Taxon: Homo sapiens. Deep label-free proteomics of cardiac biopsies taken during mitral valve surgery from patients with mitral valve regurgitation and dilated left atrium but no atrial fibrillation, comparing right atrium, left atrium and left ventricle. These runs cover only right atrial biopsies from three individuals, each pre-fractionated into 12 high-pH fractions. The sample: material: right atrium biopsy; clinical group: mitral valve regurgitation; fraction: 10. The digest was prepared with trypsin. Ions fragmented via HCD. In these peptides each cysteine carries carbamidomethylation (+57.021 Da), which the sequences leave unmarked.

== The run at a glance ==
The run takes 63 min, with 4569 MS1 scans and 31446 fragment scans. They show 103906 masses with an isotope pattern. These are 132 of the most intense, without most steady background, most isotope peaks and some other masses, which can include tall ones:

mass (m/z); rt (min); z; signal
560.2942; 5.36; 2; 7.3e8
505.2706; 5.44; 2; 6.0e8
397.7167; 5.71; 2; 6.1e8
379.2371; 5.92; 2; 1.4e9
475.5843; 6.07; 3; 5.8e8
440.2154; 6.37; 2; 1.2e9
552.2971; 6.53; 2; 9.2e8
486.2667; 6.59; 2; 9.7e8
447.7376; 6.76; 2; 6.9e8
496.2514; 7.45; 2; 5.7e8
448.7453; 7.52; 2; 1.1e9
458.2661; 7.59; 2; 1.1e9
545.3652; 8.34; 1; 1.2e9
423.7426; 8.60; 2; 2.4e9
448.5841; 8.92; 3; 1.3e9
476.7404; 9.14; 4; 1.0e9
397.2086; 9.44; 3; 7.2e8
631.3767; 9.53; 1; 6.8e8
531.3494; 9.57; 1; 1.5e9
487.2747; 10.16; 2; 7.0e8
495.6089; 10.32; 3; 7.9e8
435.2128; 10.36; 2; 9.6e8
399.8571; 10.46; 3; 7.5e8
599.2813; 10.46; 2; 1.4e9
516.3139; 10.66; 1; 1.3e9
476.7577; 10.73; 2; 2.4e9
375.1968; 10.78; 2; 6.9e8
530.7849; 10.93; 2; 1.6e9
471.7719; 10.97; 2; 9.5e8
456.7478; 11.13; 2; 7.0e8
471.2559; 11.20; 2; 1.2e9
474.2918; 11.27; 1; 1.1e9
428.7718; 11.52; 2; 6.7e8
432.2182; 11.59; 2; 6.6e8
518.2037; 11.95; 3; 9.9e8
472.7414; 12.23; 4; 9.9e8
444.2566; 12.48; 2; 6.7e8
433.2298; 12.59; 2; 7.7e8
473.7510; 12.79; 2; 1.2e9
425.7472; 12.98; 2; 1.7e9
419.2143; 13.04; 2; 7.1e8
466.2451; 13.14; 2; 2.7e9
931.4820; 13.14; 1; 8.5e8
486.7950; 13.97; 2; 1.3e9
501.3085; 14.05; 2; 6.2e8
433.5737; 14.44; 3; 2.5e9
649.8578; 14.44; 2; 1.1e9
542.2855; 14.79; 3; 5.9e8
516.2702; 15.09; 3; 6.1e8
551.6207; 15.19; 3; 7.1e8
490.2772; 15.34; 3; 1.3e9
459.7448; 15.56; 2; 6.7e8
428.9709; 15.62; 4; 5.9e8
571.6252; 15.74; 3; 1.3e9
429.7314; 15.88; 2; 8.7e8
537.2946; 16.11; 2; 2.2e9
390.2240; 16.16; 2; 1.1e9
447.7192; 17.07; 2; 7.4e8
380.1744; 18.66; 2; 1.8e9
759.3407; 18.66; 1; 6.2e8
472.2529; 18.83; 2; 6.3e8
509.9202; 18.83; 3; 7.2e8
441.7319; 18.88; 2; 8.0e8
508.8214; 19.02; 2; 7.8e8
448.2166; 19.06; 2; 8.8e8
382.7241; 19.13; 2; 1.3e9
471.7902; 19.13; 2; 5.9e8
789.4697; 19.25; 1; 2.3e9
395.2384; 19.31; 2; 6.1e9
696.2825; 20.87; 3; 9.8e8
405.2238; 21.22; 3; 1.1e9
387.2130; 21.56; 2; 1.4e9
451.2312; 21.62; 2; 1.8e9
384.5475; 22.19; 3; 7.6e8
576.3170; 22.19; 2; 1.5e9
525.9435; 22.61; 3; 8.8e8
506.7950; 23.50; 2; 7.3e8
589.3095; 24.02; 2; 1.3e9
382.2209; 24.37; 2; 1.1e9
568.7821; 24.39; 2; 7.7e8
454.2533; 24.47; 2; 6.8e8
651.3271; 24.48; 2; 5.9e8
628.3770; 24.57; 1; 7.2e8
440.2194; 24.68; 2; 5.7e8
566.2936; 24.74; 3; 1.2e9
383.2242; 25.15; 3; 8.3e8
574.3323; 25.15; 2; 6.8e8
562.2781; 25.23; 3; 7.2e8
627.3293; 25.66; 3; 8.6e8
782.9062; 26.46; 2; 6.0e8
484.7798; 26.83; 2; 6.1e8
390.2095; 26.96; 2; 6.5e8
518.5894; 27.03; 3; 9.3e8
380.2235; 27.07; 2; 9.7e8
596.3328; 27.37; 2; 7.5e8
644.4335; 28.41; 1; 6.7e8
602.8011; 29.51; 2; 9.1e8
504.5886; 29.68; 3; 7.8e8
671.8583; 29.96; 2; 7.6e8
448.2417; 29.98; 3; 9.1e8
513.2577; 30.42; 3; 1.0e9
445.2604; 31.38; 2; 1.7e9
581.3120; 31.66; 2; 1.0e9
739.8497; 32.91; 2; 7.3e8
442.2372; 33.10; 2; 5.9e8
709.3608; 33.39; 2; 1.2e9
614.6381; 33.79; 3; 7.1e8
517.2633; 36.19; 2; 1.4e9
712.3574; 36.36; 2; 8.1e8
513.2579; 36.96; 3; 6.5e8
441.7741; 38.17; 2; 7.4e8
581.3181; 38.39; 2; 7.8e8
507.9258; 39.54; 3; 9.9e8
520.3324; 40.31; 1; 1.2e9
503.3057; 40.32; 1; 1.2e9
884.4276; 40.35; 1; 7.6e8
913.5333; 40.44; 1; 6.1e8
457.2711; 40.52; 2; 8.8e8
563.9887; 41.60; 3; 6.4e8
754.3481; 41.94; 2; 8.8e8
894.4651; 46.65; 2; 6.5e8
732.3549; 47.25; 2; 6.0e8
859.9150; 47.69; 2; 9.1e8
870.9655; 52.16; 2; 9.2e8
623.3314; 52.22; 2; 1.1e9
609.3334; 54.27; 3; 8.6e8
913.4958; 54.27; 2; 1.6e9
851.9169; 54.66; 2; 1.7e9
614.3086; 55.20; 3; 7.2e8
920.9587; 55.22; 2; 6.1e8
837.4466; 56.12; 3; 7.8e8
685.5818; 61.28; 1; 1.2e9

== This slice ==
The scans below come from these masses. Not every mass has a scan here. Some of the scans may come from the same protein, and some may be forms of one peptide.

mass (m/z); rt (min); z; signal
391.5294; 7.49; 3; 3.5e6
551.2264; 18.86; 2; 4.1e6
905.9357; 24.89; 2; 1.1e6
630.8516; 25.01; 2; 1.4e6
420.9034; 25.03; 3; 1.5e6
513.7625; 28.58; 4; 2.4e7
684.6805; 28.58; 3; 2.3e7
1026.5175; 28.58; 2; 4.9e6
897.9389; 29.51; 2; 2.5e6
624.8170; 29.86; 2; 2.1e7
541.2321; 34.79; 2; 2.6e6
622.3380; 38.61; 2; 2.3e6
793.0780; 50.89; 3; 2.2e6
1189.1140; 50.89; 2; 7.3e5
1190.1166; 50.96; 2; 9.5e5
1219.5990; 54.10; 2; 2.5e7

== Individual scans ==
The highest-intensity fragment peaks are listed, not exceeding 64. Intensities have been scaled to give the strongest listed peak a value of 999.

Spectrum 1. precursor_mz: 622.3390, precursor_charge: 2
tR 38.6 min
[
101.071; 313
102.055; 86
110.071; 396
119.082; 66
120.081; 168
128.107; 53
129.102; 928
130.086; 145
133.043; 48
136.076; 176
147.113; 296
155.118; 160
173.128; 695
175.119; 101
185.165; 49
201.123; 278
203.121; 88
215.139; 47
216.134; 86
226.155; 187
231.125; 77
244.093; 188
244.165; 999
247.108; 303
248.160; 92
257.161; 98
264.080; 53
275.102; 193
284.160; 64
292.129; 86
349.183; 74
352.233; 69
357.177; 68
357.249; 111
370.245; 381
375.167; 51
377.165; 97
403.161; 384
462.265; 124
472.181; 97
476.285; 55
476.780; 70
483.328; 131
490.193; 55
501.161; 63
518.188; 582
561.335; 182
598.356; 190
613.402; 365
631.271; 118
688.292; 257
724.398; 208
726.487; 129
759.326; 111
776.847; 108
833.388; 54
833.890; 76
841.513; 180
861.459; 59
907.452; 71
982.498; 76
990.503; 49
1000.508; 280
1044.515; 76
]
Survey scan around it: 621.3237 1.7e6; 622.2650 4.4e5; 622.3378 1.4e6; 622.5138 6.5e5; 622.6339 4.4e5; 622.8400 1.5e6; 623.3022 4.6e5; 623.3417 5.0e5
What each peak is: imm Q at 101.07, y1-18 at 129.10, y1-17 at 130.09, imm Y at 136.08, y1 at 147.11, y2-18 at 226.16, internal-QD at 244.09, y2 at 244.17, a2 at 247.11, internal-GAK at 257.16, b2 at 275.10, internal-YQ at 292.13, internal-QDL at 357.18, y3 at 357.25, internal-LGAK at 370.25, a3 at 375.17, b3 at 403.16, y9-18^2+ at 476.29, y9-17^2+ at 476.78, a4 at 490.19, b4-17 at 501.16, b4 at 518.19, y6 at 613.40, b5 at 631.27, b6 at 688.29, y7 at 726.49, b7 at 759.33, y8 at 841.51, b9-18 at 982.50, b9 at 1000.51
Sequence: [Gln->pyro-Glu]-QYQDLGAKIPK, 0.99
Source protein: Mitochondrial inner membrane m-AAA protease component AFG3L2 (AFG3L2, Q9Y4W6)
Looks chimeric with: VMKHTTDLDASKITQGQFDEHYVLSSR, charge 5, m/z 622.11; its peaks: y1 at 175.12, y3 at 349.18, y4 at 462.27, y5 at 561.34, y6 at 724.40, y7 at 861.46, y8 at 990.50

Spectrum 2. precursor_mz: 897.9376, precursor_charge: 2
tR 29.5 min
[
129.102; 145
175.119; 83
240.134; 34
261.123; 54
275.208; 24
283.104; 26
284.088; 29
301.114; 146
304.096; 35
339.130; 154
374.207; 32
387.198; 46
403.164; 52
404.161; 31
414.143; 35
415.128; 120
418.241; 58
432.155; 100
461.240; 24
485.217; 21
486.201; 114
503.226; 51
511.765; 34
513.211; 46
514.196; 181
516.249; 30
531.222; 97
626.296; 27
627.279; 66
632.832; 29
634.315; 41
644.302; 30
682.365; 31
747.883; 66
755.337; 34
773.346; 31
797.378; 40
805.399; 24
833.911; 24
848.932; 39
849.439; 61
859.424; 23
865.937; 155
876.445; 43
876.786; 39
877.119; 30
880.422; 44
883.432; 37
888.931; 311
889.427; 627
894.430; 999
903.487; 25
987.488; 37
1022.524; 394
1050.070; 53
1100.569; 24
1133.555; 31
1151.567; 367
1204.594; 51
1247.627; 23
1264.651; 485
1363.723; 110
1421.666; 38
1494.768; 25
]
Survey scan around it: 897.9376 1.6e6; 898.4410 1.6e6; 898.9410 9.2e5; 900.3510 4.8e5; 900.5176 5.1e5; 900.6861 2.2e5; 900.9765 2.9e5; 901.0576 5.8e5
What each peak is: y1 at 175.12, internal-PY at 261.12, b3-18 at 283.10, b3-17 at 284.09, b3 at 301.11, internal-GDM at 304.10, internal-GDMV at 403.16, a4 at 404.16, b4-18 at 414.14, b4-17 at 415.13, y4 at 418.24, b4 at 432.16, a5 at 503.23, y9^2+ at 511.77, b5-18 at 513.21, b5-17 at 514.20, b5 at 531.22, b6-18 at 626.30, b6-17 at 627.28, y11^2+ at 632.83, y6 at 634.32, b6 at 644.30, y12^2+ at 682.37, y13^2+ at 747.88, b7-18 at 755.34, b7 at 773.35, y7 at 797.38, y14^2+ at 805.40, y15^2+ at 833.91, b8-18 at 883.43, precursor-18^2+ at 888.93, precursor-17^2+ at 889.43, y8 at 894.43, y9 at 1022.52, y10-18 at 1133.56, y10 at 1151.57, y11-17 at 1247.63, y11 at 1264.65, y12 at 1363.72, y13 at 1494.77
Sequence: QGDMVLEKPYSEATAR, 0.99
Source protein: Mitochondrial inner membrane m-AAA protease component AFG3L2 (AFG3L2, Q9Y4W6)

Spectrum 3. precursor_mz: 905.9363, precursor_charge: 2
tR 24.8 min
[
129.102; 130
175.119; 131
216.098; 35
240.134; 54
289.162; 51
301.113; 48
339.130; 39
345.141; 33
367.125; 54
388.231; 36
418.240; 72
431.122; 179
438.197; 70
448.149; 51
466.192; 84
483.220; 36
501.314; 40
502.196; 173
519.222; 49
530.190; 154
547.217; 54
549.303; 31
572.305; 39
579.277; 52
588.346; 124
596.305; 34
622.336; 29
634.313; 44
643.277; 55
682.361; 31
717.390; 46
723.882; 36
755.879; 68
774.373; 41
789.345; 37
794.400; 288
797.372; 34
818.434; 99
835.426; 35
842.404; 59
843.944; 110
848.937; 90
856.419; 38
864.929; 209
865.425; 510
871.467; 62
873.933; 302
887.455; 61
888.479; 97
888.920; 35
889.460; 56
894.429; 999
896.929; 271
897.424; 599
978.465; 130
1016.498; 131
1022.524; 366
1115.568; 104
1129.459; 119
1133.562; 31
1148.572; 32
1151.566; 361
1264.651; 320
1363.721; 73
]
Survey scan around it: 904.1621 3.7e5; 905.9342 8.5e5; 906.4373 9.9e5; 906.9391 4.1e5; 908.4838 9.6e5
Relative to scan 2, the neutral mass is about 16.00 Da heavier. Shared peaks include that scan's y6, y7, y8, y9, y10, y11, y12 and y12^2+. Moved by the same mass, divided by the ion's charge: scan 2's b4 to 448.15, b5 to 547.22, b7 to 789.35, y13^2+ to 755.88.
What each peak is: y1 at 175.12, b3 at 301.11, y4 at 418.24, b4-17 at 431.12, b4 at 448.15, b5-64 at 483.22, a5 at 519.22, b5-17 at 530.19, b5 at 547.22, b6-64 at 596.31, y6 at 634.31, b6-17 at 643.28, y12^2+ at 682.36, y13-64^2+ at 723.88, y13^2+ at 755.88, b7 at 789.35, y7 at 797.37, precursor-64^2+ at 873.93, y8 at 894.43, precursor-18^2+ at 896.93, precursor-17^2+ at 897.42, y9 at 1022.52, y10-18 at 1133.56, y10 at 1151.57, y11 at 1264.65, y12 at 1363.72
Sequence: QGDM[Oxidation]VLEKPYSEATAR, 0.99
Source protein: Mitochondrial inner membrane m-AAA protease component AFG3L2 (AFG3L2, Q9Y4W6)

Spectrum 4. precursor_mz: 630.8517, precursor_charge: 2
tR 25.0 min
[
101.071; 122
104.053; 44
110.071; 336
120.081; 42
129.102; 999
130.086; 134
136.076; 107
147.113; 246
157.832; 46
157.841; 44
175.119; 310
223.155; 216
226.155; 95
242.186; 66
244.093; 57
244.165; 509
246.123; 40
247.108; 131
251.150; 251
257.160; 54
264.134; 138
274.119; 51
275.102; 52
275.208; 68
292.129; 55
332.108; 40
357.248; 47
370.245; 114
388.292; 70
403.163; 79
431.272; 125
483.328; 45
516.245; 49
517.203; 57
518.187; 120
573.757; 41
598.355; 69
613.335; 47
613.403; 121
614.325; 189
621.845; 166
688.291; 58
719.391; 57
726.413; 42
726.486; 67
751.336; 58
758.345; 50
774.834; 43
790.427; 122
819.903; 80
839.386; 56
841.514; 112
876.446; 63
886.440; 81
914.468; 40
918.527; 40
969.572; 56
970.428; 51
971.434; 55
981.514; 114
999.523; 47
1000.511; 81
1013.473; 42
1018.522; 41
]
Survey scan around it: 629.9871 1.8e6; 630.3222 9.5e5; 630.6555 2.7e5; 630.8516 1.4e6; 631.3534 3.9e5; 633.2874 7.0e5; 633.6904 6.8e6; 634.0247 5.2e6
Against scan 1, the neutral mass is about 17.03 Da heavier. The peaks in common include that scan's y1, y2, y3, y6, y7 and y8. Shifted by that mass: that scan's b2 to 292.13.
What each peak is: a1 at 101.07, y1-18 at 129.10, y1-17 at 130.09, imm Y at 136.08, y1 at 147.11, y2-18 at 226.16, y2 at 244.17, internal-GAK at 257.16, a2 at 264.13, b2-18 at 274.12, b2-17 at 275.10, b2 at 292.13, y3 at 357.25, internal-LGAK at 370.25, b3-17 at 403.16, b4-18 at 517.20, b4-17 at 518.19, y6 at 613.40, precursor-18^2+ at 621.85, b6-17 at 688.29, y7 at 726.49, b7-18 at 758.35, y8 at 841.51, b8-18 at 886.44, y9 at 969.57, b9-18 at 999.52, b9-17 at 1000.51
Sequence: QYQDLGAKIPK, 0.99
Source protein: Mitochondrial inner membrane m-AAA protease component AFG3L2 (AFG3L2, Q9Y4W6)

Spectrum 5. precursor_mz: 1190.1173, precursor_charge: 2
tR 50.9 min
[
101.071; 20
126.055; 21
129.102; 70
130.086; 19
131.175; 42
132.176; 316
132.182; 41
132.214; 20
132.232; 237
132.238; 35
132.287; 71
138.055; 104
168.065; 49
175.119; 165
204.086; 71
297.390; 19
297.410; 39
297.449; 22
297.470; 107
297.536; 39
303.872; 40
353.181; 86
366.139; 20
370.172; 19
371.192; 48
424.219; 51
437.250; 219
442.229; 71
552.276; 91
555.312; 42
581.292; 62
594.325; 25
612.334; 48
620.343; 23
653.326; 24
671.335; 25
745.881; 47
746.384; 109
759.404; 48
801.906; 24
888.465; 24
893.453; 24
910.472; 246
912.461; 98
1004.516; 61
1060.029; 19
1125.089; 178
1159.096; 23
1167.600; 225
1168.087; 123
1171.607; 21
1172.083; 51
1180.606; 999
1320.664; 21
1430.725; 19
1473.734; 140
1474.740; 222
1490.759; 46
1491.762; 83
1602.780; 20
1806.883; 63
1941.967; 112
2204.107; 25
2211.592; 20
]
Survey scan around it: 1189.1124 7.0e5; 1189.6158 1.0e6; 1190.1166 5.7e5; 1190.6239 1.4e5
What each peak is: imm Q at 101.07, y1 at 175.12, b3-18 at 353.18, b3 at 371.19, b4-18 at 424.22, y3 at 437.25, b4 at 442.23, y4 at 552.28, b5 at 555.31, internal-PGPITD at 581.29, b6-18 at 594.33, b6 at 612.33, y13^2+ at 745.88, y13^2+ 13C at 746.38, b7 at 759.40, y7-17 at 893.45, y7 at 910.47, y18^2+ at 1004.52, y19-17^2+ at 1060.03, y20^2+ at 1125.09, precursor-18^2+ at 1180.61, y13-17 at 1473.73, y13-17 13C at 1474.74, y13 at 1490.76, y13 13C at 1491.76, y14-17 at 1602.78, b18 at 1941.97
Sequence: ELQALGFQ[Deamidated]PGPITDTTRDVYR at M+1, 0.90
Source protein: LEM domain-containing protein 2 (LEMD2, Q8NC56)

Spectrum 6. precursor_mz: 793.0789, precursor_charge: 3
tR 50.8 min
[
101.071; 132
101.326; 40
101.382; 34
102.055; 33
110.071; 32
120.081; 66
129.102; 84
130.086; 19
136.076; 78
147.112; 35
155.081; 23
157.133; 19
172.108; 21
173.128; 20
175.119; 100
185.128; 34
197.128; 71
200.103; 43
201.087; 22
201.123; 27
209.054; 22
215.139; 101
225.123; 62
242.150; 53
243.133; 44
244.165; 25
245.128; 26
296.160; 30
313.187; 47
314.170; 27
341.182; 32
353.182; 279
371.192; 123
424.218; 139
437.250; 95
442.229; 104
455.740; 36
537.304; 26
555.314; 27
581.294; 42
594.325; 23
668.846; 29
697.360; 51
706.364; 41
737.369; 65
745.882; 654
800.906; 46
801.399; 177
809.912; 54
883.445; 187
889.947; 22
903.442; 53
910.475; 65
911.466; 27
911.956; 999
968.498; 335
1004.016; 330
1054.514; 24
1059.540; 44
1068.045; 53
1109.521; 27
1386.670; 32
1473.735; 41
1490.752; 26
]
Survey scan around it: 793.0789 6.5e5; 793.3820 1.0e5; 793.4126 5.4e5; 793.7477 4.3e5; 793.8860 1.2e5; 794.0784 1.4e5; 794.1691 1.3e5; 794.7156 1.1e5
What each peak is: imm Q at 101.07, a1 at 102.06, imm F at 120.08, imm Y at 136.08, internal-PG at 155.08, internal-AL-28 at 157.13, internal-QA-28 at 172.11, y1 at 175.12, internal-AL at 185.13, internal-QA at 200.10, a2 at 215.14, b2-18 at 225.12, internal-LQ at 242.15, b2 at 243.13, internal-LQA at 313.19, b3-18 at 353.18, b3 at 371.19, b4-18 at 424.22, y3 at 437.25, b4 at 442.23, y7^2+ at 455.74, b5-18 at 537.30, b5 at 555.31, internal-PGPITD at 581.29, b6-18 at 594.33, y11^2+ at 668.85, y12^2+ at 697.36, y13-17^2+ at 737.37, y13^2+ at 745.88, y14-18^2+ at 800.91, y14-17^2+ at 801.40, y14^2+ at 809.91, y15^2+ at 883.45, y16-17^2+ at 903.44, y7 at 910.48, y16^2+ at 911.96, y17^2+ at 968.50, y18^2+ at 1004.02, y19-17^2+ at 1059.54, y19^2+ at 1068.05, y9-17 at 1109.52, y13-17 at 1473.74, y13 at 1490.75
Sequence: ELQALGFQPGPITDTTRDVYR, 0.99
Source protein: LEM domain-containing protein 2 (LEMD2, Q8NC56)

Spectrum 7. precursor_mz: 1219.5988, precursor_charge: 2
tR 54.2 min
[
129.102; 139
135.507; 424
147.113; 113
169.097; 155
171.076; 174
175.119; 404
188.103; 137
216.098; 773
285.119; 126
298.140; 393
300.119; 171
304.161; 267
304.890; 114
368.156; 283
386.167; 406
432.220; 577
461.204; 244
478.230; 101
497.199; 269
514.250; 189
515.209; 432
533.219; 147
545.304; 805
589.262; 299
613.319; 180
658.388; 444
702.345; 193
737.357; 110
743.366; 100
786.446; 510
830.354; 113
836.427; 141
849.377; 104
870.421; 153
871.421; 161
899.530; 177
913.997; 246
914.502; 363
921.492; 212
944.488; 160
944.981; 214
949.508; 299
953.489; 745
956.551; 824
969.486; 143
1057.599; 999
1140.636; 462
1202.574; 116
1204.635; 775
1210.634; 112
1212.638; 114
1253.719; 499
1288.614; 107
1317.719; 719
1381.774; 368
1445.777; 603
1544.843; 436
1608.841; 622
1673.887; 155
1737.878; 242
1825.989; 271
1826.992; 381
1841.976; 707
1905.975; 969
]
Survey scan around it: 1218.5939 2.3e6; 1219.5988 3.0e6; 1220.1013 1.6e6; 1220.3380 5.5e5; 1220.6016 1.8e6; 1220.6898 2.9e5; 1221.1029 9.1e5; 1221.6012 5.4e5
What each peak is: internal-PA at 169.10, y1 at 175.12, a2 at 188.10, b2 at 216.10, b3-18 at 285.12, internal-EPA at 298.14, y2 at 304.16, b4-18 at 386.17, y3 at 432.22, internal-PAEY at 461.20, b5-18 at 515.21, b5 at 533.22, y4 at 545.30, internal-PAEYQ at 589.26, y5 at 658.39, internal-PAEYQL at 702.35, y6 at 786.45, b8 at 830.35, y7 at 899.53, y16-64^2+ at 921.49, y16-18^2+ at 944.49, y16-17^2+ at 944.98, y16^2+ at 953.49, y8 at 956.55, y9 at 1057.60, y10-64 at 1140.64, y10 at 1204.64, y11-64 at 1253.72, y11 at 1317.72, y12-64 at 1381.77, y12 at 1445.78, y13-64 at 1544.84, y13 at 1608.84, y14-64 at 1673.89, y14 at 1737.88, y16-64 at 1841.98, y16 at 1905.98
Sequence: NTSTEPAEYQLM[Oxidation]TGLQILQER, 0.99
Source protein: Translation initiation factor IF-3, mitochondrial (MTIF3, Q9H2K0)

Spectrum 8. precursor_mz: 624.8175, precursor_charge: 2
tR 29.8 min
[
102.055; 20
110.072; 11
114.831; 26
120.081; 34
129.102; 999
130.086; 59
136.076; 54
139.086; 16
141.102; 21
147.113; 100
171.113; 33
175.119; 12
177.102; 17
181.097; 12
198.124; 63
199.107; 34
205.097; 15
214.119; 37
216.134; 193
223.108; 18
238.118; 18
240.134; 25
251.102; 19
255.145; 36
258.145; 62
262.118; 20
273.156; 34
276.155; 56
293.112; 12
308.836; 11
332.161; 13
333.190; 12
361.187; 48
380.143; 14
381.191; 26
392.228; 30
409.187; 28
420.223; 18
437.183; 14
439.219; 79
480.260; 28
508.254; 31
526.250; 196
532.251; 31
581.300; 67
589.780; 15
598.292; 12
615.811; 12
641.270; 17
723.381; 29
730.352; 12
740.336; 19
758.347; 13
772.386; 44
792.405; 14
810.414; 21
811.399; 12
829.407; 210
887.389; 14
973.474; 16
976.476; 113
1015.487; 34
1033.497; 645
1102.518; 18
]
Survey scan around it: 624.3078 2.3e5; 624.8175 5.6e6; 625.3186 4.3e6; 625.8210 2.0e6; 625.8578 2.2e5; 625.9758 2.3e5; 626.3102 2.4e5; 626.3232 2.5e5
What each peak is: imm E at 102.06, imm F at 120.08, y1-18 at 129.10, y1-17 at 130.09, imm Y at 136.08, y1 at 147.11, internal-GF-28 at 177.10, b2-18 at 198.12, b2-17 at 199.11, internal-GF at 205.10, b2 at 216.13, internal-SY-28 at 223.11, internal-SY at 251.10, b3-18 at 255.15, y2-18 at 258.15, internal-GFG at 262.12, b3 at 273.16, y2 at 276.16, internal-YE at 293.11, internal-KGF at 333.19, internal-SYE at 380.14, a4 at 392.23, internal-GFGF at 409.19, b4 at 420.22, y3 at 439.22, y4 at 526.25, y10^2+ at 581.30, precursor-18^2+ at 615.81, b7 at 723.38, y6 at 772.39, b8-18 at 792.41, b8 at 810.41, y7-18 at 811.40, y7 at 829.41, b9 at 973.47, y8 at 976.48, y9-18 at 1015.49, y9 at 1033.50, b10 at 1102.52
Sequence: SKGFGFVSYEK, 0.99
Source protein: Polyadenylate-binding protein 4 (PABPC4, Q13310)

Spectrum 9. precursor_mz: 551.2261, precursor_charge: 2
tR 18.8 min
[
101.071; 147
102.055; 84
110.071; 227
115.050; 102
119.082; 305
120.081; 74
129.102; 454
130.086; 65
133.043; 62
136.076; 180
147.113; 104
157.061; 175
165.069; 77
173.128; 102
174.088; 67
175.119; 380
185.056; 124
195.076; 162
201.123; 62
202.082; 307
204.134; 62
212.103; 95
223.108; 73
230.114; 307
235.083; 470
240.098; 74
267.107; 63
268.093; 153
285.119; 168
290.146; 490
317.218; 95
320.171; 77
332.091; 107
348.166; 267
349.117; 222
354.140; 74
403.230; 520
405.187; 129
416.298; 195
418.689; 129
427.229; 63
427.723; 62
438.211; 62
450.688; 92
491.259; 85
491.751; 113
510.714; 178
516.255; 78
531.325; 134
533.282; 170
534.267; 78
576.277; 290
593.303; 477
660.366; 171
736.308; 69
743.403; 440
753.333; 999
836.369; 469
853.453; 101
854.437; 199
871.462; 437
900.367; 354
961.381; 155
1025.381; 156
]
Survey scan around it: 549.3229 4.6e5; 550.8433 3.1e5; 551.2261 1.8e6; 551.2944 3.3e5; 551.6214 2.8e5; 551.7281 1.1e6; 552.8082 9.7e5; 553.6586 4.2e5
What each peak is: imm C(cam) at 133.04, a2 at 174.09, b2-17 at 185.06, b2 at 202.08, b3-64 at 285.12, y2 at 290.15, b3-17 at 332.09, b3 at 349.12, y3 at 403.23, y6-64^2+ at 418.69, y6^2+ at 450.69, y4-17 at 576.28, y4 at 593.30, y5-17 at 736.31, y5 at 753.33, y6-64 at 836.37, y6 at 900.37
Sequence: SNM[Oxidation]CW[Trp->Kynurenin]LRD, 0.90
Source protein: Mitochondrial-processing peptidase subunit beta (PMPCB, O75439)

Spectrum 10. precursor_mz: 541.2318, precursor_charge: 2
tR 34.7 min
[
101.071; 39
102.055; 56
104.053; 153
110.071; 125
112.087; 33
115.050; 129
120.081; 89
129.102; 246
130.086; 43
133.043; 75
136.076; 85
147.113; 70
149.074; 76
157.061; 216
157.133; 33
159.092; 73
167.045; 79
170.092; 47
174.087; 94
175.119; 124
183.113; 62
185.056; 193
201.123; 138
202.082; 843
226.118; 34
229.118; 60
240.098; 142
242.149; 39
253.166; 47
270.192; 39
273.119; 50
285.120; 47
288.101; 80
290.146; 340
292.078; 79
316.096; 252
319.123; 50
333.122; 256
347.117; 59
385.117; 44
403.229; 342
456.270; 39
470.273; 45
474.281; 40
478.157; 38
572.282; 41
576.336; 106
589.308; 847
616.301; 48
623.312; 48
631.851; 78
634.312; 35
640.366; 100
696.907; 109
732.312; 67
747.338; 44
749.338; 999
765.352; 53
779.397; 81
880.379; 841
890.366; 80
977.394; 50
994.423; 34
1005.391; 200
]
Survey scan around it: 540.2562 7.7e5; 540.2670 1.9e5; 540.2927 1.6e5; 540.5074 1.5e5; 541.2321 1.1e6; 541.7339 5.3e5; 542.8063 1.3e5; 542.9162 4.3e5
Relative to scan 9, the neutral mass is about 19.99 Da lighter. Recurring here: that scan's b2, y2 and y3. Moved by the same mass: that scan's y6 to 880.38.
What each peak is: imm M at 104.05, imm R-17 at 112.09, imm C(cam) at 133.04, imm W at 159.09, a2 at 174.09, b2-17 at 185.06, b2 at 202.08, internal-LR at 270.19, y2-17 at 273.12, y2 at 290.15, internal-MC at 292.08, b3-17 at 316.10, internal-CW-28 at 319.12, b3 at 333.12, internal-CW at 347.12, y3 at 403.23, internal-WLR at 456.27, internal-MCW at 478.16, y4-17 at 572.28, y4 at 589.31, internal-CWLR at 616.30, y5-17 at 732.31, y5 at 749.34, y6 at 880.38, y7-17 at 977.39, y7 at 994.42
Sequence: SNMCWLRD, 0.99
Source protein: Mitochondrial-processing peptidase subunit beta (PMPCB, O75439)

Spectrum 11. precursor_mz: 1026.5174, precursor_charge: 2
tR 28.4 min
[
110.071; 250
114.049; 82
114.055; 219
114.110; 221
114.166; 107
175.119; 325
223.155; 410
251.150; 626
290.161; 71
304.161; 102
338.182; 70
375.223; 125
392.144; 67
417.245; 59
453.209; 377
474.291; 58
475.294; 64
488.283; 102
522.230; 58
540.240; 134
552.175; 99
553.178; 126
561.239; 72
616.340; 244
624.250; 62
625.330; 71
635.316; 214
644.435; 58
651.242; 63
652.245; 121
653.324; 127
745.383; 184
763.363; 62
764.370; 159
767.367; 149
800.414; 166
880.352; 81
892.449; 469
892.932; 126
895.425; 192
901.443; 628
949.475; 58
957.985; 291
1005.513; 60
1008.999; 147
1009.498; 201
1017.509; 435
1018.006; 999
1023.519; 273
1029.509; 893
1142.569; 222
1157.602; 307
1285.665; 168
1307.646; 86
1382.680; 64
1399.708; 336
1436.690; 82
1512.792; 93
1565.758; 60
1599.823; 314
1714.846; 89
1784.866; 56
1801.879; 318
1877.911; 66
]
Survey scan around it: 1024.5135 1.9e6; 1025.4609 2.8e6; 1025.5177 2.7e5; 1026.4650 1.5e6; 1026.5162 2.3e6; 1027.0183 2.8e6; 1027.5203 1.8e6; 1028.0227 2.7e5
What each peak is: imm H at 110.07, y1 at 175.12, a2 at 223.16, b2 at 251.15, y2 at 304.16, b3 at 338.18, y3 at 417.25, b4 at 453.21, y4 at 488.28, b5-18 at 522.23, b5 at 540.24, y5 at 616.34, a6 at 625.33, b6-18 at 635.32, b6 at 653.32, y6 at 745.38, b7 at 767.37, y13^2+ at 800.41, y7 at 892.45, y15-17^2+ at 892.93, b8 at 895.43, y15^2+ at 901.44, y16-17^2+ at 949.48, y16^2+ at 957.99, b9-18 at 1005.51, precursor-18^2+ at 1017.51, precursor-17^2+ at 1018.01, b9 at 1023.52, y8 at 1029.51, b10-18 at 1142.57, y9 at 1157.60, y10 at 1285.67, b11 at 1307.65, y11-17 at 1382.68, y11 at 1399.71, b12 at 1436.69, y12 at 1512.79, y13 at 1599.82, y14 at 1714.85, y15-17 at 1784.87, y15 at 1801.88, b16 at 1877.91
Sequence: HLSDSINQKHFEQAIER, 0.99
Source protein: Mitochondrial inner membrane m-AAA protease component AFG3L2 (AFG3L2, Q9Y4W6)

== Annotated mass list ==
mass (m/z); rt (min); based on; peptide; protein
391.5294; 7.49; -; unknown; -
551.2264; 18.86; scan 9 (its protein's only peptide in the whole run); SNM[Oxidation]CW[Trp->Kynurenin]LRD; PMPCB (rests on one peptide)
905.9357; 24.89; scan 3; QGDM[Oxidation]VLEKPYSEATAR; AFG3L2
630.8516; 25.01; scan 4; QYQDLGAKIPK; AFG3L2
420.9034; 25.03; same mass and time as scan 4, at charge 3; QYQDLGAKIPK; AFG3L2
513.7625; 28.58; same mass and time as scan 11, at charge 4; HLSDSINQKHFEQAIER; AFG3L2
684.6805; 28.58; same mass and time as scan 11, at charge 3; HLSDSINQKHFEQAIER; AFG3L2
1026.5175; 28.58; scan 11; HLSDSINQKHFEQAIER; AFG3L2
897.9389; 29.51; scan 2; QGDMVLEKPYSEATAR; AFG3L2
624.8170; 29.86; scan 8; SKGFGFVSYEK; PABPC4
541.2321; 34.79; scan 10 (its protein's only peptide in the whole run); SNMCWLRD; PMPCB (rests on one peptide)
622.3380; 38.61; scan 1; [Gln->pyro-Glu]-QYQDLGAKIPK; AFG3L2
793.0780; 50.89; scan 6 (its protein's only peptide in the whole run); ELQALGFQPGPITDTTRDVYR; LEMD2 (rests on one peptide)
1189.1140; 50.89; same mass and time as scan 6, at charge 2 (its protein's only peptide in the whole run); ELQALGFQPGPITDTTRDVYR; LEMD2 (rests on one peptide)
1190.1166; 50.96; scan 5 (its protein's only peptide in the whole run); ELQALGFQ[Deamidated]PGPITDTTRDVYR at M+1; LEMD2 (rests on one peptide)
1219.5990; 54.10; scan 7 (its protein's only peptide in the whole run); NTSTEPAEYQLM[Oxidation]TGLQILQER; MTIF3 (rests on one peptide)

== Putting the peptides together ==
- Scans 1, 2, 3, 4 and 11: 3 peptides of Mitochondrial inner membrane m-AAA protease component AFG3L2 (AFG3L2, Q9Y4W6). These scans cover residues 332-342, 535-551 and 680-695 of its 797 residues.